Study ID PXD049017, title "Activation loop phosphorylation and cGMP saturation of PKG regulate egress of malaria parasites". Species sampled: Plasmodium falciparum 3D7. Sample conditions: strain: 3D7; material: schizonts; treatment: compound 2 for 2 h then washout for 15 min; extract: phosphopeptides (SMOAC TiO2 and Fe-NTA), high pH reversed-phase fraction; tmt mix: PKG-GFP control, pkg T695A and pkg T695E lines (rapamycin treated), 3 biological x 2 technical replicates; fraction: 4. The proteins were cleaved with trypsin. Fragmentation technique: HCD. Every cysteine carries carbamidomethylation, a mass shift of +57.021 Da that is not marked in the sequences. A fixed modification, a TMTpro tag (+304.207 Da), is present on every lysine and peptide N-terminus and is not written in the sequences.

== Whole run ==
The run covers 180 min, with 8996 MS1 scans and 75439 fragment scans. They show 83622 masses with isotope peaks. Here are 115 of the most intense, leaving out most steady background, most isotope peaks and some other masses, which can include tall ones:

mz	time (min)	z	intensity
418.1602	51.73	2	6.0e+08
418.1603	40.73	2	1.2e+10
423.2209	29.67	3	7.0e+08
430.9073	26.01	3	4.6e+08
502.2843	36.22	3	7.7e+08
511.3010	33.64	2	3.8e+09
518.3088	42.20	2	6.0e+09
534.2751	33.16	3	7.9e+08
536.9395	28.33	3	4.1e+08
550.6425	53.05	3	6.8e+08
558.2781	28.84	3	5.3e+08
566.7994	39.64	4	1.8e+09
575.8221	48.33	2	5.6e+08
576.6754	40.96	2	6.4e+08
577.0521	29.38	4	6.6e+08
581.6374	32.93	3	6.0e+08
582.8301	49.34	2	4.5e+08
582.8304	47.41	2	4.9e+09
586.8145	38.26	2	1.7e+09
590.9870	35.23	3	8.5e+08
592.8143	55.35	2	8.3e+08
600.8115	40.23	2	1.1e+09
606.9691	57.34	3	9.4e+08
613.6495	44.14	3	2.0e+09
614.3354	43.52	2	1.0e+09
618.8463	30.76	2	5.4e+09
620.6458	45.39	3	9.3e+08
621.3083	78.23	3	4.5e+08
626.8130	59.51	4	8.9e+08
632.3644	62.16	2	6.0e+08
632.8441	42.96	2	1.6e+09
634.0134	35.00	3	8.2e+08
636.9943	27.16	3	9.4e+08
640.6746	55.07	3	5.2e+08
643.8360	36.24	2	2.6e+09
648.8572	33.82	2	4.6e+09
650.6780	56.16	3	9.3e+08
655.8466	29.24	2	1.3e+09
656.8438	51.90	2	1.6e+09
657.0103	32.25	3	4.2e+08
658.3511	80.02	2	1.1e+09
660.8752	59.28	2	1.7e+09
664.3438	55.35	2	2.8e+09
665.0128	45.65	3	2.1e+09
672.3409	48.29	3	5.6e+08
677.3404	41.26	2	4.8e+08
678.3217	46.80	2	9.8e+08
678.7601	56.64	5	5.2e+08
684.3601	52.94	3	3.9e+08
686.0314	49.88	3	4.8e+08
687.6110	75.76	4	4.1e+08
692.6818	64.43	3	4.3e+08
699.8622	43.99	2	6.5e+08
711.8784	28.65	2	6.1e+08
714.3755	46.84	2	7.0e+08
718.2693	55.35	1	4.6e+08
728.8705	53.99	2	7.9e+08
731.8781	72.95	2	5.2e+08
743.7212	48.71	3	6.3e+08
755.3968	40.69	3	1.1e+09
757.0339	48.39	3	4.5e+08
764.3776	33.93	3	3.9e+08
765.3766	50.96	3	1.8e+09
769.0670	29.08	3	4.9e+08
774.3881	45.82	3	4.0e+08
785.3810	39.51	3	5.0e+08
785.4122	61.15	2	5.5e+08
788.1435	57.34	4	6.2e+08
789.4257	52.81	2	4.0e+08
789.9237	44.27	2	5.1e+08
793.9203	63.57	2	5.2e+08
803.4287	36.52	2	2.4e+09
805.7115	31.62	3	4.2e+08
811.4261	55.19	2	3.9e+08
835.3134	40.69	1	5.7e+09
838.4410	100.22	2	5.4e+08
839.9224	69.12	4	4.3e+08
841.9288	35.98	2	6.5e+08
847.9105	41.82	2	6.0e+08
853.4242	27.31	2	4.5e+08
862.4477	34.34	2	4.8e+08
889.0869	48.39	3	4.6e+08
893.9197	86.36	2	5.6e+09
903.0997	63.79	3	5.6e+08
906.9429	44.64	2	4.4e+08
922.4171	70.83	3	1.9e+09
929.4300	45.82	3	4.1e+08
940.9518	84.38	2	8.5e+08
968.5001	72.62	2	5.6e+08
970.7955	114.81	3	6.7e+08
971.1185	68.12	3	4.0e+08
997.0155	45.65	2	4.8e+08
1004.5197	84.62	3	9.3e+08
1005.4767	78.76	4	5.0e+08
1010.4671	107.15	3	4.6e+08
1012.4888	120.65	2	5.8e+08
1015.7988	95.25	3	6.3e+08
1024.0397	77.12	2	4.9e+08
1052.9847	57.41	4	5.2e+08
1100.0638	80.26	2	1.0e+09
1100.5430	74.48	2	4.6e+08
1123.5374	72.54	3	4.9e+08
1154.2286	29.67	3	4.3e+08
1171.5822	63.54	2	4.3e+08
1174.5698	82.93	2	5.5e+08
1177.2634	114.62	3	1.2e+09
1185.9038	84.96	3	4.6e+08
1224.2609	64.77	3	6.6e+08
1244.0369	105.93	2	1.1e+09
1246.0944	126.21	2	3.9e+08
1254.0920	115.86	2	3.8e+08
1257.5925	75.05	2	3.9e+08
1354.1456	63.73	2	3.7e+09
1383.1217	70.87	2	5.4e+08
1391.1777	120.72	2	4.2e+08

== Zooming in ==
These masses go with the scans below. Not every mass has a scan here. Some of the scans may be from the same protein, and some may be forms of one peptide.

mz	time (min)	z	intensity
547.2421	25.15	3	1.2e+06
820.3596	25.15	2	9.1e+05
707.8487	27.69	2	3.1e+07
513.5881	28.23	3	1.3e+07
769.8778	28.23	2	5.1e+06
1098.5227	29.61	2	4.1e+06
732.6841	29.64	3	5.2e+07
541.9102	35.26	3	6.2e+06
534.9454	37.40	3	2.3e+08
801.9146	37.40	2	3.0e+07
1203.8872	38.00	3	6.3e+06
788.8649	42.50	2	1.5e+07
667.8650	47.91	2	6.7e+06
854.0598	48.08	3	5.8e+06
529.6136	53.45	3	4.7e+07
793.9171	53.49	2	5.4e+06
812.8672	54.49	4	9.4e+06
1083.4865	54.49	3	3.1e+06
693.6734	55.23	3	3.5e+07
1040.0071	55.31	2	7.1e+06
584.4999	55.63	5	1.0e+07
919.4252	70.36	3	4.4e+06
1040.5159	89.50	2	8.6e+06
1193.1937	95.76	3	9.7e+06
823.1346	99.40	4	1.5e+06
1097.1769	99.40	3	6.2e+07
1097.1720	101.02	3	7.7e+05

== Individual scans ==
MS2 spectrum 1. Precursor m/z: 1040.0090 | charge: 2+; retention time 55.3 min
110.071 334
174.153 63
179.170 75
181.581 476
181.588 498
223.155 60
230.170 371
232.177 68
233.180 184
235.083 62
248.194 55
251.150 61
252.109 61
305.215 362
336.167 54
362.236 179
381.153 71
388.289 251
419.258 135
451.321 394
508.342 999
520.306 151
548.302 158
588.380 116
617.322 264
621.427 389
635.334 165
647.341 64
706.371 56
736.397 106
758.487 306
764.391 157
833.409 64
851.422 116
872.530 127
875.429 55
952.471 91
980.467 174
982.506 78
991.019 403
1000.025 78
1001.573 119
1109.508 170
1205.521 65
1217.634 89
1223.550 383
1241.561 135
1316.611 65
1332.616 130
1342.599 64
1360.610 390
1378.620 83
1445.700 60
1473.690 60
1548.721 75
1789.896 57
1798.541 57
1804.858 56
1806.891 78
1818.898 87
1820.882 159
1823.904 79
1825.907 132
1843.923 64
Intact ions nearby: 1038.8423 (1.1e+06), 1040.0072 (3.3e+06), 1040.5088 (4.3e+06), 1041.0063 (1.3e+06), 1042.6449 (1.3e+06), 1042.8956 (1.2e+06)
Top hit: GGESFS[Phospho]EENHIGK 75% or GGES[Phospho]FSEENHIGK 25%
The doubt is over which residue is modified.
Source protein: Regulator of chromosome condensation, putative (PF3D7_0418600, Q8I1Q1)
Annotated peaks (best match): 110.071 is H immonium | 223.155 is HI-CO internal | 251.150 is HI internal | 252.109 is NH internal | 305.215 is cleaved tag | 362.236 is b1+ | 381.153 is ENH internal | 419.258 is b2+ | 451.321 is y1+ | 508.342 is y2+ | 520.306 is a3+ | 548.302 is b3+ | 617.322 is b4-H2O+ | 621.427 is y3+ | 635.334 is b4+ | 758.487 is y4+ | 764.391 is b5-H2O+ | 851.422 is b6-H3PO4+ | 872.530 is y5+ | 980.467 is b7-H3PO4+ | 991.019 is prec-H3PO4++ | 1001.573 is y6+ | 1109.508 is b8-H3PO4+ | 1223.550 is b9-H3PO4+ | 1360.610 is b10-H3PO4+ | 1473.690 is b11-H3PO4+

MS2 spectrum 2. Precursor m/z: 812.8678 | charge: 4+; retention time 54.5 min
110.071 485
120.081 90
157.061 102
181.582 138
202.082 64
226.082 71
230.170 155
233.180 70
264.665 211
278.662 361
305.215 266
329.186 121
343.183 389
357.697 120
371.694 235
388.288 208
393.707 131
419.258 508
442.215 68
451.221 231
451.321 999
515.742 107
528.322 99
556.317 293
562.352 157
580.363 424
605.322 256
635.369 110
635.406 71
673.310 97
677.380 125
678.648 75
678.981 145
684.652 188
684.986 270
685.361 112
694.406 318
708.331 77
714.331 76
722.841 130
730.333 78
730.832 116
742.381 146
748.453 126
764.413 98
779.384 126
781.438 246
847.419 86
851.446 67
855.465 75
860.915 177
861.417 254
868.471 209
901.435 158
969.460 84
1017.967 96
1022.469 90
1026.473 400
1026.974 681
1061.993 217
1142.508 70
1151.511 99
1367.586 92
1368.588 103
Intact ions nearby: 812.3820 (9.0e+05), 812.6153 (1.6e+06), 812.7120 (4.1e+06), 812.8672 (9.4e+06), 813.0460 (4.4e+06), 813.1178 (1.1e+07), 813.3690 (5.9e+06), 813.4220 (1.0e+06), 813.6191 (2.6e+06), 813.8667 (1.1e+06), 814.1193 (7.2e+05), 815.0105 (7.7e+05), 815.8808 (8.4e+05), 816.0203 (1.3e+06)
Top hit: NHETDEGSNRLYFS[Phospho]DACSSNEK 99%
Source protein: Regulator of chromosome condensation, putative (PF3D7_0418600, Q8I1Q1)
Annotated peaks: 110.071 is H immonium | 120.081 is F immonium | 202.082 is SN internal | 278.662 is b2++ | 305.215 is cleaved tag | 343.183 is b3++ | 393.707 is b4++ | 419.258 is b1+ | 442.215 is b5-H2O++ | 451.221 is b5++ | 451.321 is y1+ | 515.742 is b6++ | 528.322 is a2+ | 556.317 is b2+ | 562.352 is y2-H2O+ | 580.363 is y2+ | 677.380 is y3-NH3+ | 685.361 is b3+ | 694.406 is y3+ | 714.331 is b10-NH3++ | 722.841 is b10++ | 764.413 is y4-NH3+ | 779.384 is b11++ | 781.438 is y4+ | 851.446 is y5-NH3+ | 860.915 is b12++ | 861.417 is b12++ isotope | 868.471 is y5+ | 901.435 is b5+ | 1026.473 is b15-H3PO4++ | 1026.974 is b15-H3PO4++ isotope | 1061.993 is b16-H3PO4++

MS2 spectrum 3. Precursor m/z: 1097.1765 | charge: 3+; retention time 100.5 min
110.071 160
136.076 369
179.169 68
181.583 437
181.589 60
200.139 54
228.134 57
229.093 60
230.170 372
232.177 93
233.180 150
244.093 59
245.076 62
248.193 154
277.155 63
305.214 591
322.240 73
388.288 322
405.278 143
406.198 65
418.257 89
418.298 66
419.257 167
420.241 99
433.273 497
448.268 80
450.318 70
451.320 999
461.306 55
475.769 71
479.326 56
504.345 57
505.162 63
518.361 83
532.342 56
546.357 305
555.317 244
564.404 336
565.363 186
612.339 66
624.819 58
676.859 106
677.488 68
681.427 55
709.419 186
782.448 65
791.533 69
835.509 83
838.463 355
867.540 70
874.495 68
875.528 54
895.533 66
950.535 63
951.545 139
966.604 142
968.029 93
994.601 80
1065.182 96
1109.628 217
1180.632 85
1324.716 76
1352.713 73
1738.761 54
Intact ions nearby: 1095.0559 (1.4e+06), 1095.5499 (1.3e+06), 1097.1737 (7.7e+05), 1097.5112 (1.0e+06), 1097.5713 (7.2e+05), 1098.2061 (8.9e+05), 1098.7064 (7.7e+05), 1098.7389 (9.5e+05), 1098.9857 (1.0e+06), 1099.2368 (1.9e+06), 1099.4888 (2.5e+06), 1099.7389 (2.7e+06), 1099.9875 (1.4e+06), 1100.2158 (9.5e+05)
Top hit: QLYEINNYIDDEENS[Phospho]DDRNNK 60% or QLYEINNY[Phospho]IDDEENSDDRNNK 40%
The doubt is over which residue is modified.
Source protein: Regulator of chromosome condensation, putative (PF3D7_0418600, Q8I1Q1)
Annotated peaks (best match): 136.076 is Y immonium | 305.214 is cleaved tag | 405.278 is a1+ | 406.198 is LYE internal | 418.257 is y4++ | 433.273 is b1+ | 451.320 is y1+ | 475.769 is y5++ | 518.361 is a2+ | 546.357 is b2+ | 565.363 is y2+ | 624.819 is y8-H3PO4++ | 681.427 is a3+ | 709.419 is b3+ | 835.509 is y4+ | 838.463 is b4+ | 950.535 is y5+ | 951.545 is b5+

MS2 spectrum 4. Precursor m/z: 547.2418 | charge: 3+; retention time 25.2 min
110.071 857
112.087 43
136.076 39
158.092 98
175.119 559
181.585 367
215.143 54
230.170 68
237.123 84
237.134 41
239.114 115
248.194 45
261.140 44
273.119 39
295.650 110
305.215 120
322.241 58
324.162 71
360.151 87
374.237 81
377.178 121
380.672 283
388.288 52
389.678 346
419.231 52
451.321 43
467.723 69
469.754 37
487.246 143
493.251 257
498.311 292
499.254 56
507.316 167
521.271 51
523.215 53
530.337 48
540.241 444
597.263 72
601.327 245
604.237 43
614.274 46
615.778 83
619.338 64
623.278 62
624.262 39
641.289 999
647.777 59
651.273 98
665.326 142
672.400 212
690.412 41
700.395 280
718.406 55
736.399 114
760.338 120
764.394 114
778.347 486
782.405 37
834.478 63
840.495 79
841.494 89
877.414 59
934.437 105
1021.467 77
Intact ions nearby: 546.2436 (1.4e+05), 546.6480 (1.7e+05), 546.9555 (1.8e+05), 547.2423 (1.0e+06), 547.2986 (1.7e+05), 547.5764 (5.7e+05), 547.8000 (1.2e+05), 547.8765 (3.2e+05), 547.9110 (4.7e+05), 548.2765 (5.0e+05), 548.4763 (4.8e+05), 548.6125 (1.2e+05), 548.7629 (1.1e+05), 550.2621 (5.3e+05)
Top hit: S[Phospho]M[Oxidation]SGVHTYSDR 95%
Source protein: Regulator of chromosome condensation, putative (PF3D7_0418600, Q8I1Q1)
Annotated peaks: 110.071 is H immonium | 112.087 is R-NH3 immonium | 136.076 is Y immonium | 158.092 is y1-NH3+ | 175.119 is y1+ | 237.134 is VH internal | 239.114 is HT internal | 273.119 is y2-NH3+ | 305.215 is cleaved tag | 360.151 is y3-NH3+ | 377.178 is y3+ | 380.672 is y6-H2O++ | 389.678 is y6++ | 467.723 is y8++ | 521.271 is b2-H3PO4+ | 523.215 is y4-NH3+ | 540.241 is y4+ | 623.278 is y5-H2O+ | 624.262 is y5-NH3+ | 641.289 is y5+ | 665.326 is b4-H3PO4+ | 760.338 is y6-H2O+ | 764.394 is b5-H3PO4+ | 778.347 is y6+ | 877.414 is y7+ | 934.437 is y8+ | 1021.467 is y9+

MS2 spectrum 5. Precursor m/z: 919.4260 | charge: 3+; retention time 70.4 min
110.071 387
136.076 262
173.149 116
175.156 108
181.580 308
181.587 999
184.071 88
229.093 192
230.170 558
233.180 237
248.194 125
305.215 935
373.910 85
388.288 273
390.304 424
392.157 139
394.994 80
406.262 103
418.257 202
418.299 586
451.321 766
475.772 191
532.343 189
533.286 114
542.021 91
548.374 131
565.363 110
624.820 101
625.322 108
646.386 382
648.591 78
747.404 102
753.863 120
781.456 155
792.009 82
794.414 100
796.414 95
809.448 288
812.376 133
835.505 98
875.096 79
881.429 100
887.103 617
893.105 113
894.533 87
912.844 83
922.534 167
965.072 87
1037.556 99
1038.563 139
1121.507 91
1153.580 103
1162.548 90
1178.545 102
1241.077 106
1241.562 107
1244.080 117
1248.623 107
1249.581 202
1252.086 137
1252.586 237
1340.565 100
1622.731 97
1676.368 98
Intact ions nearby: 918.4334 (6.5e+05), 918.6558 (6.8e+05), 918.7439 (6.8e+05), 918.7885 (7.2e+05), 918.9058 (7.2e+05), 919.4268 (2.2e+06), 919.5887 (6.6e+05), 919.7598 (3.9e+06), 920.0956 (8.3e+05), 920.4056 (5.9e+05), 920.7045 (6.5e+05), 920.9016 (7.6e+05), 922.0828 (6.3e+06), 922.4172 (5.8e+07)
Top hit: INNYIDDEENS[Phospho]DDRNNK 99%
Source protein: Regulator of chromosome condensation, putative (PF3D7_0418600, Q8I1Q1)
Annotated peaks: 136.076 is Y immonium | 305.215 is cleaved tag | 390.304 is a1+ | 392.157 is NNY internal | 418.257 is y4++ | 418.299 is b1+ | 451.321 is y1+ | 475.772 is y5++ | 532.343 is b2+ | 533.286 is y6++ | 565.363 is y2+ | 624.820 is y8-H3PO4++ | 625.322 is y8-H3PO4++ isotope | 646.386 is b3+ | 753.863 is y10-H3PO4++ | 781.456 is a4+ | 809.448 is b4+ | 835.505 is y4+ | 894.533 is a5+ | 922.534 is b5+ | 1037.556 is b6+ | 1248.623 is y8-H3PO4+

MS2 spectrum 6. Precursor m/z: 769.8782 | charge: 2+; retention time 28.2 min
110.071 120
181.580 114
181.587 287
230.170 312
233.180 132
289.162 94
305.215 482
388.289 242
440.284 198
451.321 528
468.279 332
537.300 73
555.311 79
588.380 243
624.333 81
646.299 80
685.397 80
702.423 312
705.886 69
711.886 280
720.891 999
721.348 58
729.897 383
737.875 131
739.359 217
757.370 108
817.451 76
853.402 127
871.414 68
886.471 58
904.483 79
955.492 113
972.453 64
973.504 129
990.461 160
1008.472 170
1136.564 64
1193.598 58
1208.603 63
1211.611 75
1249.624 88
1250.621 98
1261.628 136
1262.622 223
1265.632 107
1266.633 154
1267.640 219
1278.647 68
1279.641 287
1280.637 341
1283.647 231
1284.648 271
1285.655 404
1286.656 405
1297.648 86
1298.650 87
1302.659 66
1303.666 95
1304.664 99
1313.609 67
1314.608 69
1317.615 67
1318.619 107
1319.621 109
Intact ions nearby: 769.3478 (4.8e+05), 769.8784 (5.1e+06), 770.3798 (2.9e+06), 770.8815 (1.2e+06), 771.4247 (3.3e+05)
Top hit: YSS[Phospho]DNHK 70% or YS[Phospho]SDNHK 25%
The doubt is over which residue is modified.
Source protein: Regulator of chromosome condensation, putative (PF3D7_0418600, Q8I1Q1)
Annotated peaks (best match): 110.071 is H immonium | 305.215 is cleaved tag | 440.284 is a1+ | 451.321 is y1+ | 468.279 is b1+ | 537.300 is b2-H2O+ | 555.311 is b2+ | 588.380 is y2+ | 624.333 is b3-H3PO4+ | 685.397 is y3-NH3+ | 702.423 is y3+ | 720.891 is prec-H3PO4++ | 739.359 is b4-H3PO4+ | 817.451 is y4+ | 853.402 is b5-H3PO4+ | 886.471 is y5-H3PO4+ | 973.504 is y6-H3PO4+ | 990.461 is b6-H3PO4+

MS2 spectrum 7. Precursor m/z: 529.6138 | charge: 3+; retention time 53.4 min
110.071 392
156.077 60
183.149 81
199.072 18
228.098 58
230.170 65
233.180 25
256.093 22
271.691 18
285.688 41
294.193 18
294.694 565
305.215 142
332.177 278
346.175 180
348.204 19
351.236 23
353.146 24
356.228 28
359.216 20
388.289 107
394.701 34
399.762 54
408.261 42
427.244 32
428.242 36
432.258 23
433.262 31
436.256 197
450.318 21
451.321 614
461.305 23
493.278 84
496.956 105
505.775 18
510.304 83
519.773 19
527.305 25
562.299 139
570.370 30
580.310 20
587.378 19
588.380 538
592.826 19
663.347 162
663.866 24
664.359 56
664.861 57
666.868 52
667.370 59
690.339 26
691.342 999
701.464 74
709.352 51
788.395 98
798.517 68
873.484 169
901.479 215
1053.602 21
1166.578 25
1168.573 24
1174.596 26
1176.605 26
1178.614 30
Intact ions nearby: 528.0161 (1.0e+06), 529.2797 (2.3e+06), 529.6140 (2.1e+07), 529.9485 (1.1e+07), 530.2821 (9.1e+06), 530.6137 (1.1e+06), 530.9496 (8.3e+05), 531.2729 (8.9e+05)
Top hit: MGS[Phospho]EPIHK 99%
Source protein: Regulator of chromosome condensation, putative (PF3D7_0418600, Q8I1Q1)
Annotated peaks: 110.071 is H immonium | 294.694 is y2++ | 305.215 is cleaved tag | 348.204 is PIH internal | 351.236 is y3++ | 399.762 is y4++ | 408.261 is a1+ | 436.256 is b1+ | 451.321 is y1+ | 493.278 is b2+ | 496.956 is prec-H3PO4+++ | 519.773 is b7-H3PO4++ | 527.305 is y7-H3PO4++ | 562.299 is b3-H3PO4+ | 570.370 is y2-H2O+ | 588.380 is y2+ | 691.342 is b4-H3PO4+ | 701.464 is y3+ | 788.395 is b5-H3PO4+ | 798.517 is y4+ | 901.479 is b6-H3PO4+ | 1053.602 is y7-H3PO4+

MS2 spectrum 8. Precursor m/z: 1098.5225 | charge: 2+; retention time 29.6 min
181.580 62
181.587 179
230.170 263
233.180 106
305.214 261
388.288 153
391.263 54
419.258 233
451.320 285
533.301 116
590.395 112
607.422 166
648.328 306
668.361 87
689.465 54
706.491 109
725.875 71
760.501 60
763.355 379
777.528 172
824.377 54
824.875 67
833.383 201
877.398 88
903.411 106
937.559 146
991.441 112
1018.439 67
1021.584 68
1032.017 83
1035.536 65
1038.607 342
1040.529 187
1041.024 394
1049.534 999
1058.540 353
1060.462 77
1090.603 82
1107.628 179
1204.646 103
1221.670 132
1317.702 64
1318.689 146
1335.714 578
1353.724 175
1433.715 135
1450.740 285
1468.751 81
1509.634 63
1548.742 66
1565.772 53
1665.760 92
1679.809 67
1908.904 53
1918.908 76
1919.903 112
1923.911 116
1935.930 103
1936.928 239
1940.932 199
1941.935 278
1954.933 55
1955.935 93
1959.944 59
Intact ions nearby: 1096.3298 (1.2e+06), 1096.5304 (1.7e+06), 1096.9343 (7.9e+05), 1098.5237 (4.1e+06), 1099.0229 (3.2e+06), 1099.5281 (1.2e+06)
Top hit: NNDDNNS[Phospho]TCAVRK 99%
Source protein: Regulator of chromosome condensation, putative (PF3D7_0418600, Q8I1Q1)
Annotated peaks: 305.214 is cleaved tag | 391.263 is a1+ | 419.258 is b1+ | 451.320 is y1+ | 533.301 is b2+ | 590.395 is y2-NH3+ | 607.422 is y2+ | 648.328 is b3+ | 668.361 is y9-H3PO4++ | 689.465 is y3-NH3+ | 706.491 is y3+ | 725.875 is y10-H3PO4++ | 760.501 is y4-NH3+ | 763.355 is b4+ | 777.528 is y4+ | 824.377 is b12-H3PO4++ | 824.875 is b12-H3PO4++ isotope | 877.398 is b5+ | 937.559 is y5+ | 991.441 is b6+ | 1021.584 is y6-NH3+ | 1038.607 is y6+ | 1049.534 is prec-H3PO4++ | 1060.462 is b7-H3PO4+ | 1107.628 is y7-H3PO4+ | 1221.670 is y8-H3PO4+ | 1335.714 is y9-H3PO4+ | 1450.740 is y10-H3PO4+ | 1565.772 is y11-H3PO4+ | 1679.809 is y12-H3PO4+

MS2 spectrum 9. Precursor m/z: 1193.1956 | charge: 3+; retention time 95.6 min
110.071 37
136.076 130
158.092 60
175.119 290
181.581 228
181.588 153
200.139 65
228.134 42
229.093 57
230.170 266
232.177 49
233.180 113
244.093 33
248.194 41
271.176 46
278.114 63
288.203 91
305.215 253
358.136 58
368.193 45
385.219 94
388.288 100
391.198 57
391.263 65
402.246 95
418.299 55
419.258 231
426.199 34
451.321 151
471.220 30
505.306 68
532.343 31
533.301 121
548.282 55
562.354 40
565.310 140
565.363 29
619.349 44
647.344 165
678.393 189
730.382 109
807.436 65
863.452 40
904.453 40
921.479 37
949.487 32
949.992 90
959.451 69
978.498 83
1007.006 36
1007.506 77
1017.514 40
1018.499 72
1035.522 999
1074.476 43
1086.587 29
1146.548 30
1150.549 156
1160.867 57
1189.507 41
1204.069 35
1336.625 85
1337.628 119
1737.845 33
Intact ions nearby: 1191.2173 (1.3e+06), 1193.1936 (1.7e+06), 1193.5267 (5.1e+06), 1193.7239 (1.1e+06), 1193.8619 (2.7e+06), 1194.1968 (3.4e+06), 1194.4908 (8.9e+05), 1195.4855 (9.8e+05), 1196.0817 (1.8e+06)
Top hit: NNNT[Phospho]NDDDYDDEKWDGGNEIYNLR 99%
Source protein: Regulator of chromosome condensation, putative (PF3D7_0418600, Q8I1Q1)
Annotated peaks: 136.076 is Y immonium | 158.092 is y1-NH3+ | 175.119 is y1+ | 200.139 is NL-CO internal | 228.134 is NL internal | 229.093 is NN internal | 244.093 is NE internal | 271.176 is y2-NH3+ | 278.114 is YN internal | 288.203 is y2+ | 305.215 is cleaved tag | 358.136 is GGNE internal | 385.219 is y3-NH3+ | 391.198 is IYN internal | 391.263 is a1+ | 402.246 is y3+ | 419.258 is b1+ | 505.306 is a2+ | 533.301 is b2+ | 548.282 is y4-NH3+ | 562.354 is EK internal | 565.310 is y4+ | 619.349 is a3+ | 647.344 is b3+ | 678.393 is y5+ | 730.382 is b4-H3PO4+ | 807.436 is y6+ | 863.452 is DEKW internal | 904.453 is y7-NH3+ | 921.479 is y7+ | 949.487 is y13++ | 959.451 is b6-H3PO4+ | 978.498 is y8+ | 1007.006 is y14++ | 1007.506 is y14++ isotope | 1017.514 is y9-H2O+ | 1018.499 is y9-NH3+ | 1035.522 is y9+ | 1074.476 is b7-H3PO4+ | 1150.549 is y10+ | 1189.507 is b8-H3PO4+ | 1336.625 is y11+ | 1337.628 is y11+ isotope

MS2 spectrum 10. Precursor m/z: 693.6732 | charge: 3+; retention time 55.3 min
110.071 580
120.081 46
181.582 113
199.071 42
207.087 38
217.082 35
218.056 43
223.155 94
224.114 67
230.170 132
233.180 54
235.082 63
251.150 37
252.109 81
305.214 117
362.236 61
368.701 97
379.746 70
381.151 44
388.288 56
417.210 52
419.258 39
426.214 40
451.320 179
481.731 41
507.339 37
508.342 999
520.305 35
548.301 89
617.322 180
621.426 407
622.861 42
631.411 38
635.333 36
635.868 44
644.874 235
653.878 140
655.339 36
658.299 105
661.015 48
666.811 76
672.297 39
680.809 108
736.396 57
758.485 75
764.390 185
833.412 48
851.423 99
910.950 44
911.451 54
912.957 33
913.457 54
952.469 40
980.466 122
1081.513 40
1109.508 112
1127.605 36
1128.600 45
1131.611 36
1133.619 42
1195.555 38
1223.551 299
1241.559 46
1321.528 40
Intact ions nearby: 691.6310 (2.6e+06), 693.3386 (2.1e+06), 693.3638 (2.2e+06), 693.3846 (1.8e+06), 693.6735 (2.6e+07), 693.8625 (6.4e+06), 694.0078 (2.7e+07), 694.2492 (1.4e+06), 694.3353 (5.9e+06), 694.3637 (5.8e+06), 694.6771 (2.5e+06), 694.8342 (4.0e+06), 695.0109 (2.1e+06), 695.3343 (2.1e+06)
Top hit: GGESFS[Phospho]EENHIGK 70% or GGES[Phospho]FSEENHIGK 25%
The doubt is over which residue is modified.
Source protein: Regulator of chromosome condensation, putative (PF3D7_0418600, Q8I1Q1)
Annotated peaks (best match): 110.071 is H immonium | 120.081 is F immonium | 199.071 is ES-H2O internal | 217.082 is ES internal | 223.155 is HI-CO internal | 224.114 is NH-CO internal | 251.150 is HI internal | 252.109 is NH internal | 305.214 is cleaved tag | 362.236 is b1+ | 379.746 is y4++ | 381.151 is ENH internal | 419.258 is b2+ | 451.320 is y1+ | 508.342 is y2+ | 520.305 is a3+ | 548.301 is b3+ | 617.322 is b4-H2O+ | 621.426 is y3+ | 635.333 is b4+ | 661.015 is prec-H3PO4+++ | 680.809 is b10-H3PO4++ | 758.485 is y4+ | 764.390 is b5-H2O+ | 851.423 is b6-H3PO4+ | 980.466 is b7-H3PO4+ | 1109.508 is b8-H3PO4+ | 1223.551 is b9-H3PO4+ | 1321.528 is b9+

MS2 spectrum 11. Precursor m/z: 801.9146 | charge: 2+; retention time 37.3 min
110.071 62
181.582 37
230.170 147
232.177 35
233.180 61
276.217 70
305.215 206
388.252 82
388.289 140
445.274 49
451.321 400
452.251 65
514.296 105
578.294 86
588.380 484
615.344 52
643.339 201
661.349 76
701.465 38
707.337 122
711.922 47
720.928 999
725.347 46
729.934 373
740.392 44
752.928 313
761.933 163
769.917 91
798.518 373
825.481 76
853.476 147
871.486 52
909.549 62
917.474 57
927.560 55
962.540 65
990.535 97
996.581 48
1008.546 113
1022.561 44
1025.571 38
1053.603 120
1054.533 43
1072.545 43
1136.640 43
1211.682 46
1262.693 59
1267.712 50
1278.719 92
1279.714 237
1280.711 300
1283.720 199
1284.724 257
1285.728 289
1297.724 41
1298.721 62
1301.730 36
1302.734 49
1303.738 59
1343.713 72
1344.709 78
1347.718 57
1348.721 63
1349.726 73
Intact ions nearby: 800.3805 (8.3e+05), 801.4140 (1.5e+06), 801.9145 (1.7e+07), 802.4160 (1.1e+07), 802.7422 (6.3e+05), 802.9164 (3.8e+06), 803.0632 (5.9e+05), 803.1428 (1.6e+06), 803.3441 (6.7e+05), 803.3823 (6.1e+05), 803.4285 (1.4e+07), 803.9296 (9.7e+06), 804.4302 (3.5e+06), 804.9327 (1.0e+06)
Compared with scan 7, the neutral mass is about 16.00 Da heavier. Recurring here: scan 7's y1+, y2+, y3+ and y4+. Shifted by that mass: that scan's b1+ to 452.251.
Top hit: M[Oxidation]GS[Phospho]EPIHK 99%
Source protein: Regulator of chromosome condensation, putative (PF3D7_0418600, Q8I1Q1)
Annotated peaks: 110.071 is H immonium | 305.215 is cleaved tag | 445.274 is b2-CH4SO+ | 451.321 is y1+ | 452.251 is b1+ | 578.294 is b3-H3PO4+ | 588.380 is y2+ | 701.465 is y3+ | 707.337 is b4-H3PO4+ | 752.928 is prec-H3PO4++ | 769.917 is prec-CH4SO++ | 798.518 is y4+ | 909.549 is y5-H2O+ | 917.474 is b6-H3PO4+ | 927.560 is y5+ | 996.581 is y6-H3PO4+ | 1053.603 is y7-H3PO4+ | 1054.533 is b7-H3PO4+

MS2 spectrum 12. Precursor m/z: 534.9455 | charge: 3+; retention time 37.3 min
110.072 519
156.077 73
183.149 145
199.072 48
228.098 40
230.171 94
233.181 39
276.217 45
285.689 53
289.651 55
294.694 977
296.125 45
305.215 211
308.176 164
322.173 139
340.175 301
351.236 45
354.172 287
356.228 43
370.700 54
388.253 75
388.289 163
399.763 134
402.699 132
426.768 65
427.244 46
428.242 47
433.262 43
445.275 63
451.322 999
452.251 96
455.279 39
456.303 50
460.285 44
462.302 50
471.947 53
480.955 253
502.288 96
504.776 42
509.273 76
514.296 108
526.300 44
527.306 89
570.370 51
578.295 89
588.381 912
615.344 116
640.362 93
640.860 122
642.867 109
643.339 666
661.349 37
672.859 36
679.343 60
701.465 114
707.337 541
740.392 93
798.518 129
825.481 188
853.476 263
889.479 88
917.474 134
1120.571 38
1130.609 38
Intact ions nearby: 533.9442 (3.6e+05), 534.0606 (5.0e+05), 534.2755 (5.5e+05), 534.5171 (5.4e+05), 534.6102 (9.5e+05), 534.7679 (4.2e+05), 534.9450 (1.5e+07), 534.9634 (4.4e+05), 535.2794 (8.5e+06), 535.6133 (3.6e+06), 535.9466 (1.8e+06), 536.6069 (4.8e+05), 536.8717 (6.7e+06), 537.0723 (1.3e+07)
The same neutral mass as scan 11, in a different charge state and at about the same time. The peaks in common include scan 11's b1+, y1+, y2+, y3+ and y4+.
Top hit: M[Oxidation]GS[Phospho]EPIHK 99%
Source protein: Regulator of chromosome condensation, putative (PF3D7_0418600, Q8I1Q1)
Annotated peaks: 110.072 is H immonium | 294.694 is y2++ | 305.215 is cleaved tag | 351.236 is y3++ | 399.763 is y4++ | 445.275 is b2-CH4SO+ | 451.322 is y1+ | 452.251 is b1+ | 455.279 is y5-H2O++ | 502.288 is prec-H3PO4+++ | 509.273 is b2+ | 527.306 is y7-H3PO4++ | 570.370 is y2-H2O+ | 578.295 is b3-H3PO4+ | 588.381 is y2+ | 701.465 is y3+ | 707.337 is b4-H3PO4+ | 798.518 is y4+ | 917.474 is b6-H3PO4+

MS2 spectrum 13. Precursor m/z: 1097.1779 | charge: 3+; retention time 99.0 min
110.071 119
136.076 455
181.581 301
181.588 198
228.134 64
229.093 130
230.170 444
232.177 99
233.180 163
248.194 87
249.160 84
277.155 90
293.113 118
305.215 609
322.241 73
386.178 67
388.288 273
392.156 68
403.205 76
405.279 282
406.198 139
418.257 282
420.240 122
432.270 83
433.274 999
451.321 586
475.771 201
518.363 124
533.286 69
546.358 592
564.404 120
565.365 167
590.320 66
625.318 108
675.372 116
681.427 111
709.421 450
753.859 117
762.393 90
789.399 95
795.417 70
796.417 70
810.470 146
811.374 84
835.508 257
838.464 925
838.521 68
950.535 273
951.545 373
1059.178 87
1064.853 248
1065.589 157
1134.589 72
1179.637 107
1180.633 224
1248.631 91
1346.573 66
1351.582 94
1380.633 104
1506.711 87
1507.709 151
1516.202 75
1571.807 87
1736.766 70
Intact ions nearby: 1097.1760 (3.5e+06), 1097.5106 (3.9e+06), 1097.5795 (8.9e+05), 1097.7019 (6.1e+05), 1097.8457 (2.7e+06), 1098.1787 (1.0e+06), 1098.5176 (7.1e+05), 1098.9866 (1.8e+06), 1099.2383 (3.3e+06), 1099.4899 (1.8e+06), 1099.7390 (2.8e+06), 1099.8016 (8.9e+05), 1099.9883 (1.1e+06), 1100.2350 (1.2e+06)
Against scan 5, the neutral mass is about 533.26 Da heavier. Shared peaks include scan 5's y1+, y2+, y4+, y4++, y5++ and y6++. Shifted by that mass: scan 5's b1+ to 951.545 (b5+ here), b2+ to 1065.589 (b6+ here), b3+ to 1179.637 (b7+ here).
Top hit: QLYEINNYIDDEENS[Phospho]DDRNNK 99%
Source protein: Regulator of chromosome condensation, putative (PF3D7_0418600, Q8I1Q1)
Annotated peaks: 136.076 is Y immonium | 228.134 is IN internal | 229.093 is NN internal | 249.160 is LY-CO internal | 277.155 is LY internal | 293.113 is YE internal | 305.215 is cleaved tag | 386.178 is DRN internal | 392.156 is NNY internal | 405.279 is a1+ | 406.198 is LYE internal | 418.257 is y4++ | 433.274 is b1+ | 451.321 is y1+ | 475.771 is y5++ | 518.363 is a2+ | 533.286 is y6++ | 546.358 is b2+ | 565.365 is y2+ | 681.427 is a3+ | 709.421 is b3+ | 753.859 is y10-H3PO4++ | 810.470 is a4+ | 811.374 is y11-H3PO4++ | 835.508 is y4+ | 838.464 is b4+ | 950.535 is y5+ | 951.545 is b5+ | 1065.589 is b6+ | 1134.589 is y7-H3PO4+ | 1179.637 is b7+ | 1248.631 is y8-H3PO4+ | 1506.711 is y10-H3PO4+ | 1507.709 is y10-H3PO4+ isotope | 1736.766 is y12-H3PO4+

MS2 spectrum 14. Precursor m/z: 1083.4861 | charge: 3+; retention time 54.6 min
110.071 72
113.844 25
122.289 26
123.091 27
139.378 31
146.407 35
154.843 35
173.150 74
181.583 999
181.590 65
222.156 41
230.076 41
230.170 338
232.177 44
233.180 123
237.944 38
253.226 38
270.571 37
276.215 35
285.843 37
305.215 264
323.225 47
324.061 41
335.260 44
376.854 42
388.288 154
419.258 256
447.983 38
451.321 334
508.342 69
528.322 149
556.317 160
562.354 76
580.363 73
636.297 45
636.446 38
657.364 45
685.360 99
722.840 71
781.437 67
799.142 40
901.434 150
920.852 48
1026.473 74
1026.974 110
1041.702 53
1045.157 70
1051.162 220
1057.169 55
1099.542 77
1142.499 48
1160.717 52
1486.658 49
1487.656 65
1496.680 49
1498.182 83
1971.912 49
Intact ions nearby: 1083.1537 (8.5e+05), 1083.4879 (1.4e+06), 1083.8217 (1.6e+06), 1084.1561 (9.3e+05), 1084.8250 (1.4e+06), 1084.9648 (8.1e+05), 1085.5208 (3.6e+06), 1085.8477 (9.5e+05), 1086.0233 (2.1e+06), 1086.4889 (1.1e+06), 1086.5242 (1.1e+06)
The same neutral mass as scan 2, at another charge and at about the same time. Shared peaks include scan 2's b1+, b2+, b3+, b5+, b10++, y1+, y2+ and y4+.
Top hit: NHETDEGSNRLYFS[Phospho]DACSSNEK 80%
Source protein: Regulator of chromosome condensation, putative (PF3D7_0418600, Q8I1Q1), if the peptide is right
Annotated peaks: 110.071 is H immonium | 305.215 is cleaved tag | 419.258 is b1+ | 451.321 is y1+ | 528.322 is a2+ | 556.317 is b2+ | 562.354 is y2-H2O+ | 580.363 is y2+ | 657.364 is a3+ | 685.360 is b3+ | 722.840 is b10++ | 781.437 is y4+ | 901.434 is b5+ | 1026.473 is b15-H3PO4++ | 1026.974 is b15-H3PO4++ isotope | 1099.542 is y7+

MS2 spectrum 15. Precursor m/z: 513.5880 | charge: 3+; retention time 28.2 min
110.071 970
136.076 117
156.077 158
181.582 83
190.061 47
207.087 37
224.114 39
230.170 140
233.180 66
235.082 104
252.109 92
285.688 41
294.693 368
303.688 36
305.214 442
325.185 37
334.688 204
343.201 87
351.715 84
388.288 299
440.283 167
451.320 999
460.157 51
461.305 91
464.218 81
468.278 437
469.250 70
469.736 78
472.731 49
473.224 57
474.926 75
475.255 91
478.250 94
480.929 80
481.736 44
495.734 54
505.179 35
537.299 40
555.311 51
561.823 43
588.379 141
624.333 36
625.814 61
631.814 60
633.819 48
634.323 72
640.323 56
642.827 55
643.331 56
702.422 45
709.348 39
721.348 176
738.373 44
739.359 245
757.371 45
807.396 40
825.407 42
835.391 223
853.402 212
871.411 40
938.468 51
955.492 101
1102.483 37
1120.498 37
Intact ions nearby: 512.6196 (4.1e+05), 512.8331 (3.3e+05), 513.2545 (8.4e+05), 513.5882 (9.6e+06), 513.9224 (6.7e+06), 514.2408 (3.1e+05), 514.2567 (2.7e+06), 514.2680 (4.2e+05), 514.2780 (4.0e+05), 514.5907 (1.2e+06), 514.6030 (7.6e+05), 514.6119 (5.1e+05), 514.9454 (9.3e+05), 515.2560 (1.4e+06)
Top hit: YSS[Phospho]DNHK 95%
Source protein: Regulator of chromosome condensation, putative (PF3D7_0418600, Q8I1Q1)
Annotated peaks: 110.071 is H immonium | 136.076 is Y immonium | 224.114 is NH-CO internal | 252.109 is NH internal | 294.693 is y2++ | 305.214 is cleaved tag | 343.201 is y3-NH3++ | 351.715 is y3++ | 440.283 is a1+ | 451.320 is y1+ | 468.278 is b1+ | 480.929 is prec-H3PO4+++ | 495.734 is b6-H3PO4++ | 537.299 is b2-H2O+ | 555.311 is b2+ | 588.379 is y2+ | 624.333 is b3-H3PO4+ | 702.422 is y3+ | 739.359 is b4-H3PO4+ | 853.402 is b5-H3PO4+

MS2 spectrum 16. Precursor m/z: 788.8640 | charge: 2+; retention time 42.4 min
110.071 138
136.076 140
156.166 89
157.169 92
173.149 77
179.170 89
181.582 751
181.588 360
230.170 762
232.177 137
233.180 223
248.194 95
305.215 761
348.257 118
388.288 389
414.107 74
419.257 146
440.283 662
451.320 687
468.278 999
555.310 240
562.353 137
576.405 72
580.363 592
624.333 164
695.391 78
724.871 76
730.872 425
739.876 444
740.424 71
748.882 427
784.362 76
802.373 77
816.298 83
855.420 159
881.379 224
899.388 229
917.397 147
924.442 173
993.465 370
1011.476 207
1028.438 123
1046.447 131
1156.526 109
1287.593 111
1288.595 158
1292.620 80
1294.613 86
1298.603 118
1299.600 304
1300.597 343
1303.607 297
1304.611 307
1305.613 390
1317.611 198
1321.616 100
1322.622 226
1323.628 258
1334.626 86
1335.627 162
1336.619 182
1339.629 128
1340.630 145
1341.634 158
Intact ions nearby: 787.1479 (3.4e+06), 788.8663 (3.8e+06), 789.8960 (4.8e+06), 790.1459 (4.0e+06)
Top hit: YSS[Phospho]CDEK 99%
Source protein: Regulator of chromosome condensation, putative (PF3D7_0418600, Q8I1Q1)
Annotated peaks: 136.076 is Y immonium | 305.215 is cleaved tag | 440.283 is a1+ | 451.320 is y1+ | 468.278 is b1+ | 555.310 is b2+ | 562.353 is y2-H2O+ | 580.363 is y2+ | 624.333 is b3-H3PO4+ | 695.391 is y3+ | 739.876 is prec-H3PO4++ | 784.362 is b4-H3PO4+ | 855.420 is y4+ | 899.388 is b5-H3PO4+ | 924.442 is y5-H3PO4+ | 1011.476 is y6-H3PO4+ | 1028.438 is b6-H3PO4+

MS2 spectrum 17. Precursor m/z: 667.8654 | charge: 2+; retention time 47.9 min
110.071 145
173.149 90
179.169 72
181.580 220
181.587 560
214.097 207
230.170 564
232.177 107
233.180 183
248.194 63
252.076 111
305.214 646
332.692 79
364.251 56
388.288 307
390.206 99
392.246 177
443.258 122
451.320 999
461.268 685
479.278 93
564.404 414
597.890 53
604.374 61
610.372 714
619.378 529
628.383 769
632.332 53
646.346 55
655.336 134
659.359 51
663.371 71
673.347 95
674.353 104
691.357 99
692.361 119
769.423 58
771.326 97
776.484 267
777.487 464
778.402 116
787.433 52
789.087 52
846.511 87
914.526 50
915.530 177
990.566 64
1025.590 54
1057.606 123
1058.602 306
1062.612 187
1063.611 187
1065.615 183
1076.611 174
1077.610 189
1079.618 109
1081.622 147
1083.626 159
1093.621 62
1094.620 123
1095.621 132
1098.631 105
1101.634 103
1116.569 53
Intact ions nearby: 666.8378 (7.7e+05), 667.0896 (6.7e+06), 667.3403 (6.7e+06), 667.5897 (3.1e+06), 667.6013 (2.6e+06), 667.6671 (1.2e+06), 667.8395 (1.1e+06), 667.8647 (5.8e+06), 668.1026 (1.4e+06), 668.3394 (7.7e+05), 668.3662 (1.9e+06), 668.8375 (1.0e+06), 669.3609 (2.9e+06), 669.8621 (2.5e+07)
Top hit: SSSGTCK 25%
Source protein: Regulator of chromosome condensation, putative (PF3D7_0418600, Q8I1Q1), if the peptide is right
Annotated peaks: 305.214 is cleaved tag | 364.251 is a1+ | 392.246 is b1+ | 451.320 is y1+ | 461.268 is b2-H2O+ | 479.278 is b2+ | 659.359 is prec-NH3++ | 769.423 is y4+

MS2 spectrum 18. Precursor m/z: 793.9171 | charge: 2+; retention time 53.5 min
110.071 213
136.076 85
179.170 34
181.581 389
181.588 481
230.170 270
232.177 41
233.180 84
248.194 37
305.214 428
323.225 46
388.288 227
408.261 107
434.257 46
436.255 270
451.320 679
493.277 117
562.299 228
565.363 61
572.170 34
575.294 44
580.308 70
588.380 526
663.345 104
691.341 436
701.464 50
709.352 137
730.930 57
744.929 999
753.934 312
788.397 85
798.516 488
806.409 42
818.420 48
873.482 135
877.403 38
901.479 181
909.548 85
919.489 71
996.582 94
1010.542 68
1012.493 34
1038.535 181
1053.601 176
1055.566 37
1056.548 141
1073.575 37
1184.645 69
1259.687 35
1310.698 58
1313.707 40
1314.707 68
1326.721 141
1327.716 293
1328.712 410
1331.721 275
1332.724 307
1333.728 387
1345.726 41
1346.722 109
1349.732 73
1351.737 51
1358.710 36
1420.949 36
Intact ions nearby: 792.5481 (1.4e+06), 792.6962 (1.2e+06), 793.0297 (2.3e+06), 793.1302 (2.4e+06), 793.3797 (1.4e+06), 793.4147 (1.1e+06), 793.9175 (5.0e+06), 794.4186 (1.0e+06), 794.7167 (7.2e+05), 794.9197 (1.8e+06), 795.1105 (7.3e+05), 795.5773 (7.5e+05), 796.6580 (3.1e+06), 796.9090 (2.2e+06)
The same neutral mass as scan 7, at another charge and at about the same time. Shared peaks include that scan's b1+, b2+, y1+, y2+, y3+ and y4+.
Top hit: MGS[Phospho]EPIHK 99%
Source protein: Regulator of chromosome condensation, putative (PF3D7_0418600, Q8I1Q1)
Annotated peaks: 110.071 is H immonium | 305.214 is cleaved tag | 408.261 is a1+ | 436.255 is b1+ | 451.320 is y1+ | 493.277 is b2+ | 562.299 is b3-H3PO4+ | 588.380 is y2+ | 691.341 is b4-H3PO4+ | 701.464 is y3+ | 744.929 is prec-H3PO4++ | 788.397 is b5-H3PO4+ | 798.516 is y4+ | 901.479 is b6-H3PO4+ | 909.548 is y5-H2O+ | 996.582 is y6-H3PO4+ | 1038.535 is b7-H3PO4+ | 1053.601 is y7-H3PO4+

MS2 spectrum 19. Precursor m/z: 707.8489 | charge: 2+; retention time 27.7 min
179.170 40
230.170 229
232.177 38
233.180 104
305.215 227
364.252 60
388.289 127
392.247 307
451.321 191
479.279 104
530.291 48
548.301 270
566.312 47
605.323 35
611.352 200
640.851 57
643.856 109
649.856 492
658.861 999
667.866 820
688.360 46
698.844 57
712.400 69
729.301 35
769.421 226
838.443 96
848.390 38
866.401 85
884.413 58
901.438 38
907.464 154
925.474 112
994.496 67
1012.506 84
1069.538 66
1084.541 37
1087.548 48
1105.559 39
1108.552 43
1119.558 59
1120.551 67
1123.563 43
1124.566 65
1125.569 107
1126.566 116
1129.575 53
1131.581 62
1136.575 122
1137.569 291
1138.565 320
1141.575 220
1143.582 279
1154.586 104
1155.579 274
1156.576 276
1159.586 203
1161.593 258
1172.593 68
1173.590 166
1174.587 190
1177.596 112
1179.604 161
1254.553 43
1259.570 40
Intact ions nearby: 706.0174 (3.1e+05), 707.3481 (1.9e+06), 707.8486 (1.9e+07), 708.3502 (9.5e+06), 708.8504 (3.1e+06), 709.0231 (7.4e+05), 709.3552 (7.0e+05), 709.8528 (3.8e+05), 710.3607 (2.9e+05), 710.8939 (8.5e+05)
Top hit: SSS[Phospho]GTCK 98%
Source protein: Regulator of chromosome condensation, putative (PF3D7_0418600, Q8I1Q1)
Annotated peaks: 305.215 is cleaved tag | 364.252 is a1+ | 392.247 is b1+ | 451.321 is y1+ | 479.279 is b2+ | 548.301 is b3-H3PO4+ | 605.323 is b4-H3PO4+ | 611.352 is y2+ | 658.861 is prec-H3PO4++ | 698.844 is prec-H2O++ | 712.400 is y3+ | 769.421 is y4+ | 838.443 is y5-H3PO4+ | 866.401 is b6-H3PO4+ | 925.474 is y6-H3PO4+

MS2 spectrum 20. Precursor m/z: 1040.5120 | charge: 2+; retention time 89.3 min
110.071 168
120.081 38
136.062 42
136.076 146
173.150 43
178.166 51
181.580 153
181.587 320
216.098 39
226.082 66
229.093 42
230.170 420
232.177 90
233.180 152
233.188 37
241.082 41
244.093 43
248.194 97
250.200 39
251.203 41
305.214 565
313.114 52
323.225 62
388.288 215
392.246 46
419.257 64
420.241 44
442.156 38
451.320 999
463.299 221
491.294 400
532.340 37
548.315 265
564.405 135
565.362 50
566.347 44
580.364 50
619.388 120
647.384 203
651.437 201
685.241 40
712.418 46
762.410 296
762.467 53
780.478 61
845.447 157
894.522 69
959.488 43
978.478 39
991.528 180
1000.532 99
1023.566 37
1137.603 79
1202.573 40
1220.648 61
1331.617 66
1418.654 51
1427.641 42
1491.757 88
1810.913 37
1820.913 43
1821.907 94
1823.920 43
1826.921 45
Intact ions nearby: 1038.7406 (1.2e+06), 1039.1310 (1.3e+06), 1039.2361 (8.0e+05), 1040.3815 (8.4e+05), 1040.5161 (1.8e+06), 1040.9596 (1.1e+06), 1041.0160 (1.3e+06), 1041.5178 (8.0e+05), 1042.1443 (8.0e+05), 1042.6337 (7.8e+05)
Top hit: WGVDT[Phospho]NENESIK 99%
Source protein: Regulator of chromosome condensation, putative (PF3D7_0418600, Q8I1Q1)
Annotated peaks: 216.098 is NE-CO internal | 226.082 is NE-H2O internal | 244.093 is NE internal | 305.214 is cleaved tag | 451.320 is y1+ | 463.299 is a1+ | 491.294 is b1+ | 548.315 is b2+ | 564.405 is y2+ | 619.388 is a3+ | 647.384 is b3+ | 651.437 is y3+ | 762.410 is b4+ | 762.467 is y4-H2O+ | 780.478 is y4+ | 845.447 is b5-H3PO4+ | 894.522 is y5+ | 959.488 is b6-H3PO4+ | 991.528 is prec-H3PO4++ | 1023.566 is y6+ | 1137.603 is y7+ | 1202.573 is b8-H3PO4+ | 1220.648 is y8-H3PO4+ | 1331.617 is b9-H3PO4+ | 1418.654 is b10-H3PO4+ | 1491.757 is y11-H3PO4+

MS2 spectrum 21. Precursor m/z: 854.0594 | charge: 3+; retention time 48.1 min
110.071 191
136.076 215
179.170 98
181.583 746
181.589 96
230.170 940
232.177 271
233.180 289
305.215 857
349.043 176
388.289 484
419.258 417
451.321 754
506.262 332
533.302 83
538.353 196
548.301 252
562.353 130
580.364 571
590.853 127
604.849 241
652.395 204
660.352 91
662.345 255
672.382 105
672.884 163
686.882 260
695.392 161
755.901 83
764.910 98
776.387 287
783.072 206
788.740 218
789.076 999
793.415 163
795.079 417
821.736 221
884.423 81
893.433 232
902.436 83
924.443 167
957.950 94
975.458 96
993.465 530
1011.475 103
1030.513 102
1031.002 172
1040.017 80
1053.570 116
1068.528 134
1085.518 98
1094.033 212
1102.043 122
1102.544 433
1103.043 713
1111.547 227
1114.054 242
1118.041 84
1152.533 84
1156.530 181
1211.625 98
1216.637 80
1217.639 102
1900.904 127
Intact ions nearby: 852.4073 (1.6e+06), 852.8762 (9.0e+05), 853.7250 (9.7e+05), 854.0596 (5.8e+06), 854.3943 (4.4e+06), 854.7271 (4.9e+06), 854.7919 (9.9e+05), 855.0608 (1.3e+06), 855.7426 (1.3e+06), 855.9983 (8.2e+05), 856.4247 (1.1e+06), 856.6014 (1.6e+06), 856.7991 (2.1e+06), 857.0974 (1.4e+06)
Compared with scan 16, the neutral mass is about 983.44 Da heavier. Recurring here: scan 16's y1+, y2+ and y3+.
Top hit: NENNKY[Phospho]SS[Phospho]CDEK 55% or NENNKY[Phospho]S[Phospho]SCDEK 30% or NENNKYS[Phospho]S[Phospho]CDEK 15%
The doubt is over which residue is modified.
Source protein: Regulator of chromosome condensation, putative (PF3D7_0418600, Q8I1Q1)
Annotated peaks (best match): 136.076 is Y immonium | 305.215 is cleaved tag | 419.258 is b1+ | 451.321 is y1+ | 548.301 is b2+ | 562.353 is y2-H2O+ | 580.364 is y2+ | 604.849 is b5++ | 662.345 is b3+ | 695.392 is y3+ | 776.387 is b4+ | 924.443 is y5-H3PO4+ | 957.950 is y10-H3PO4++ | 1011.475 is y6-H3PO4+

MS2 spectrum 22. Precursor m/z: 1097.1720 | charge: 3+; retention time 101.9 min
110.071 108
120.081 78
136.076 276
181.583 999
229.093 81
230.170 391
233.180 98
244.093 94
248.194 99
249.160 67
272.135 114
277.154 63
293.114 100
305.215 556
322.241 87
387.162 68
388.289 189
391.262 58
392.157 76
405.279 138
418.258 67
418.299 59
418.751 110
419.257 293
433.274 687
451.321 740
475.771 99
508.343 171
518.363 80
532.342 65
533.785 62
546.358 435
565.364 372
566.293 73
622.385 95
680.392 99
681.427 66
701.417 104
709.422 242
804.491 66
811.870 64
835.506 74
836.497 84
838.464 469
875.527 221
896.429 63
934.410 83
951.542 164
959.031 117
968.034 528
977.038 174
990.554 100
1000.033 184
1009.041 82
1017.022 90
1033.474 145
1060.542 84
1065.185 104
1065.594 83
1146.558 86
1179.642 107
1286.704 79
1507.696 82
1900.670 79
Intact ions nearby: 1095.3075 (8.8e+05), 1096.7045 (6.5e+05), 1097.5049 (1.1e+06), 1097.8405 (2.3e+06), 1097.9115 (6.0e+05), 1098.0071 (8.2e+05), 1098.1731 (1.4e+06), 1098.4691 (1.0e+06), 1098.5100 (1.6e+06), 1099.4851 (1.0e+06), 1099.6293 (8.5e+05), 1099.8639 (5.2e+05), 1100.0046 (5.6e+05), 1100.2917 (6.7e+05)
The same precursor as scan 13, but 3 min later. A modification may sit on another residue here, which would move the fragments between the two sites. The peaks in common include that scan's b5+, b6+, b7+, y1+, y2+, y4+, y4++ and y5++.
Top hit: QLYEINNY[Phospho]IDDEENSDDRNNK 75% or QLYEINNYIDDEENS[Phospho]DDRNNK 25%
The doubt is over which residue is modified.
Source protein: Regulator of chromosome condensation, putative (PF3D7_0418600, Q8I1Q1)
Annotated peaks (best match): 136.076 is Y immonium | 305.215 is cleaved tag | 387.162 is DDR internal | 405.279 is a1+ | 418.258 is y4++ | 433.274 is b1+ | 451.321 is y1+ | 475.771 is y5++ | 518.363 is a2+ | 546.358 is b2+ | 565.364 is y2+ | 681.427 is a3+ | 709.422 is b3+ | 811.870 is y11-NH3++ | 835.506 is y4+ | 838.464 is b4+ | 951.542 is b5+ | 1065.594 is b6+ | 1179.642 is b7+ | 1507.696 is y10-NH3+

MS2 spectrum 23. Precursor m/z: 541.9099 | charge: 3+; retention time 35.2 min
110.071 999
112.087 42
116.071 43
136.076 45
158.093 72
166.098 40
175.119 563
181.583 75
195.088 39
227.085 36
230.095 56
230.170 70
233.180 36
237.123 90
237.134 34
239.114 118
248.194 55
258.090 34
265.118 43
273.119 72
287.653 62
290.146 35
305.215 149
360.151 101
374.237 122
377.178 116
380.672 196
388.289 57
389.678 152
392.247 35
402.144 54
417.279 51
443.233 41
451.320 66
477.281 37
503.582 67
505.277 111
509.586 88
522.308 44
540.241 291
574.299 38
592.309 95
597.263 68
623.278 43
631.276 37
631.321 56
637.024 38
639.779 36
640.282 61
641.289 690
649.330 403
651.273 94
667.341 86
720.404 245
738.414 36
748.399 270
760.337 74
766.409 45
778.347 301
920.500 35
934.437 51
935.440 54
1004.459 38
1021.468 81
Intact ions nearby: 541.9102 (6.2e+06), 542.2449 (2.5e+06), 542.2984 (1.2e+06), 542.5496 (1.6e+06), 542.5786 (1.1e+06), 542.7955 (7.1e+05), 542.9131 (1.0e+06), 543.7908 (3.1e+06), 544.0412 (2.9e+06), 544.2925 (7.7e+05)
Relative to scan 4, the neutral mass is about 16.00 Da lighter. The peaks in common include scan 4's y1+, y3+, y4+, y5+, y6+, y6++, y8+ and y9+.
Top hit: S[Phospho]MSGVHTYSDR 60% or SMS[Phospho]GVHTYSDR 40%
The doubt is over which residue is modified.
Source protein: Regulator of chromosome condensation, putative (PF3D7_0418600, Q8I1Q1)
Annotated peaks (best match): 110.071 is H immonium | 112.087 is R-NH3 immonium | 136.076 is Y immonium | 158.093 is y1-NH3+ | 175.119 is y1+ | 237.123 is TY-CO internal | 237.134 is VH internal | 239.114 is HT internal | 265.118 is TY internal | 273.119 is y2-NH3+ | 290.146 is y2+ | 305.215 is cleaved tag | 360.151 is y3-NH3+ | 377.178 is y3+ | 380.672 is y6-H2O++ | 389.678 is y6++ | 443.233 is b6-H3PO4++ | 505.277 is b2-H3PO4+ | 540.241 is y4+ | 592.309 is b3-H3PO4+ | 623.278 is y5-H2O+ | 641.289 is y5+ | 649.330 is b4-H3PO4+ | 748.399 is b5-H3PO4+ | 760.337 is y6-H2O+ | 778.347 is y6+ | 934.437 is y8+ | 935.440 is y8+ isotope | 1021.468 is y9+

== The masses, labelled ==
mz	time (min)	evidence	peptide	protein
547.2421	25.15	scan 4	S[Phospho]M[Oxidation]SGVHTYSDR	Regulator of chromosome condensation, putative (Q8I1Q1)
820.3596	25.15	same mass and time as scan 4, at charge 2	S[Phospho]M[Oxidation]SGVHTYSDR	Regulator of chromosome condensation, putative (Q8I1Q1)
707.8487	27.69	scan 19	SSS[Phospho]GTCK	Regulator of chromosome condensation, putative (Q8I1Q1)
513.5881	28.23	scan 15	YSS[Phospho]DNHK	Regulator of chromosome condensation, putative (Q8I1Q1)
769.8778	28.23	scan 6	YSS[Phospho]DNHK (site uncertain)	Regulator of chromosome condensation, putative (Q8I1Q1)
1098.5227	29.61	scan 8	NNDDNNS[Phospho]TCAVRK	Regulator of chromosome condensation, putative (Q8I1Q1)
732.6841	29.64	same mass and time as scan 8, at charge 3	NNDDNNS[Phospho]TCAVRK	Regulator of chromosome condensation, putative (Q8I1Q1)
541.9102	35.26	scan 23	S[Phospho]MSGVHTYSDR (site uncertain)	Regulator of chromosome condensation, putative (Q8I1Q1)
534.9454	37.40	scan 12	M[Oxidation]GS[Phospho]EPIHK	Regulator of chromosome condensation, putative (Q8I1Q1)
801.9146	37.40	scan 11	M[Oxidation]GS[Phospho]EPIHK	Regulator of chromosome condensation, putative (Q8I1Q1)
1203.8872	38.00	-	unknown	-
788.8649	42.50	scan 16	YSS[Phospho]CDEK	Regulator of chromosome condensation, putative (Q8I1Q1)
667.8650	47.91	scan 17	SSSGTCK (only a guess)	Regulator of chromosome condensation, putative (Q8I1Q1), if the peptide is right
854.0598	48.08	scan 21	NENNKY[Phospho]SS[Phospho]CDEK (site uncertain)	Regulator of chromosome condensation, putative (Q8I1Q1)
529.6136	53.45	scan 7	MGS[Phospho]EPIHK	Regulator of chromosome condensation, putative (Q8I1Q1)
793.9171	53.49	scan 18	MGS[Phospho]EPIHK	Regulator of chromosome condensation, putative (Q8I1Q1)
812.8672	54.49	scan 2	NHETDEGSNRLYFS[Phospho]DACSSNEK	Regulator of chromosome condensation, putative (Q8I1Q1)
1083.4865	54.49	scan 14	NHETDEGSNRLYFS[Phospho]DACSSNEK (uncertain)	Regulator of chromosome condensation, putative (Q8I1Q1), if the peptide is right
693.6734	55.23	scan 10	GGESFS[Phospho]EENHIGK (site uncertain)	Regulator of chromosome condensation, putative (Q8I1Q1)
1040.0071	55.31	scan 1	GGESFS[Phospho]EENHIGK (site uncertain)	Regulator of chromosome condensation, putative (Q8I1Q1)
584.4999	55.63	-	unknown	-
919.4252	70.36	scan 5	INNYIDDEENS[Phospho]DDRNNK	Regulator of chromosome condensation, putative (Q8I1Q1)
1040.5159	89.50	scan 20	WGVDT[Phospho]NENESIK	Regulator of chromosome condensation, putative (Q8I1Q1)
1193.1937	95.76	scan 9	NNNT[Phospho]NDDDYDDEKWDGGNEIYNLR	Regulator of chromosome condensation, putative (Q8I1Q1)
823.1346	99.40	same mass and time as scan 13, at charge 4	QLYEINNYIDDEENS[Phospho]DDRNNK	Regulator of chromosome condensation, putative (Q8I1Q1)
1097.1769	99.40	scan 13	QLYEINNYIDDEENS[Phospho]DDRNNK	Regulator of chromosome condensation, putative (Q8I1Q1)
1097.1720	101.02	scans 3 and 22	QLYEINNY[Phospho]IDDEENSDDRNNK (site uncertain)	Regulator of chromosome condensation, putative (Q8I1Q1)

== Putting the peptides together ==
- Scans 1, 2, 3, 4, 5, 6, 7, 8, 9, 10, 11, 12, 13, 15, 16, 18, 19, 20, 21, 22 and 23: 13 peptides of Regulator of chromosome condensation, putative (PF3D7_0418600, Q8I1Q1). These scans cover residues 79-85, 251-274, 895-906, 912-933, 1145-1165, 1249-1261, 1575-1581, 1598-1608, 1653-1664, 1686-1693 and 1695-1707 of its 2011 residues. Scans 14 and 17 may belong here too.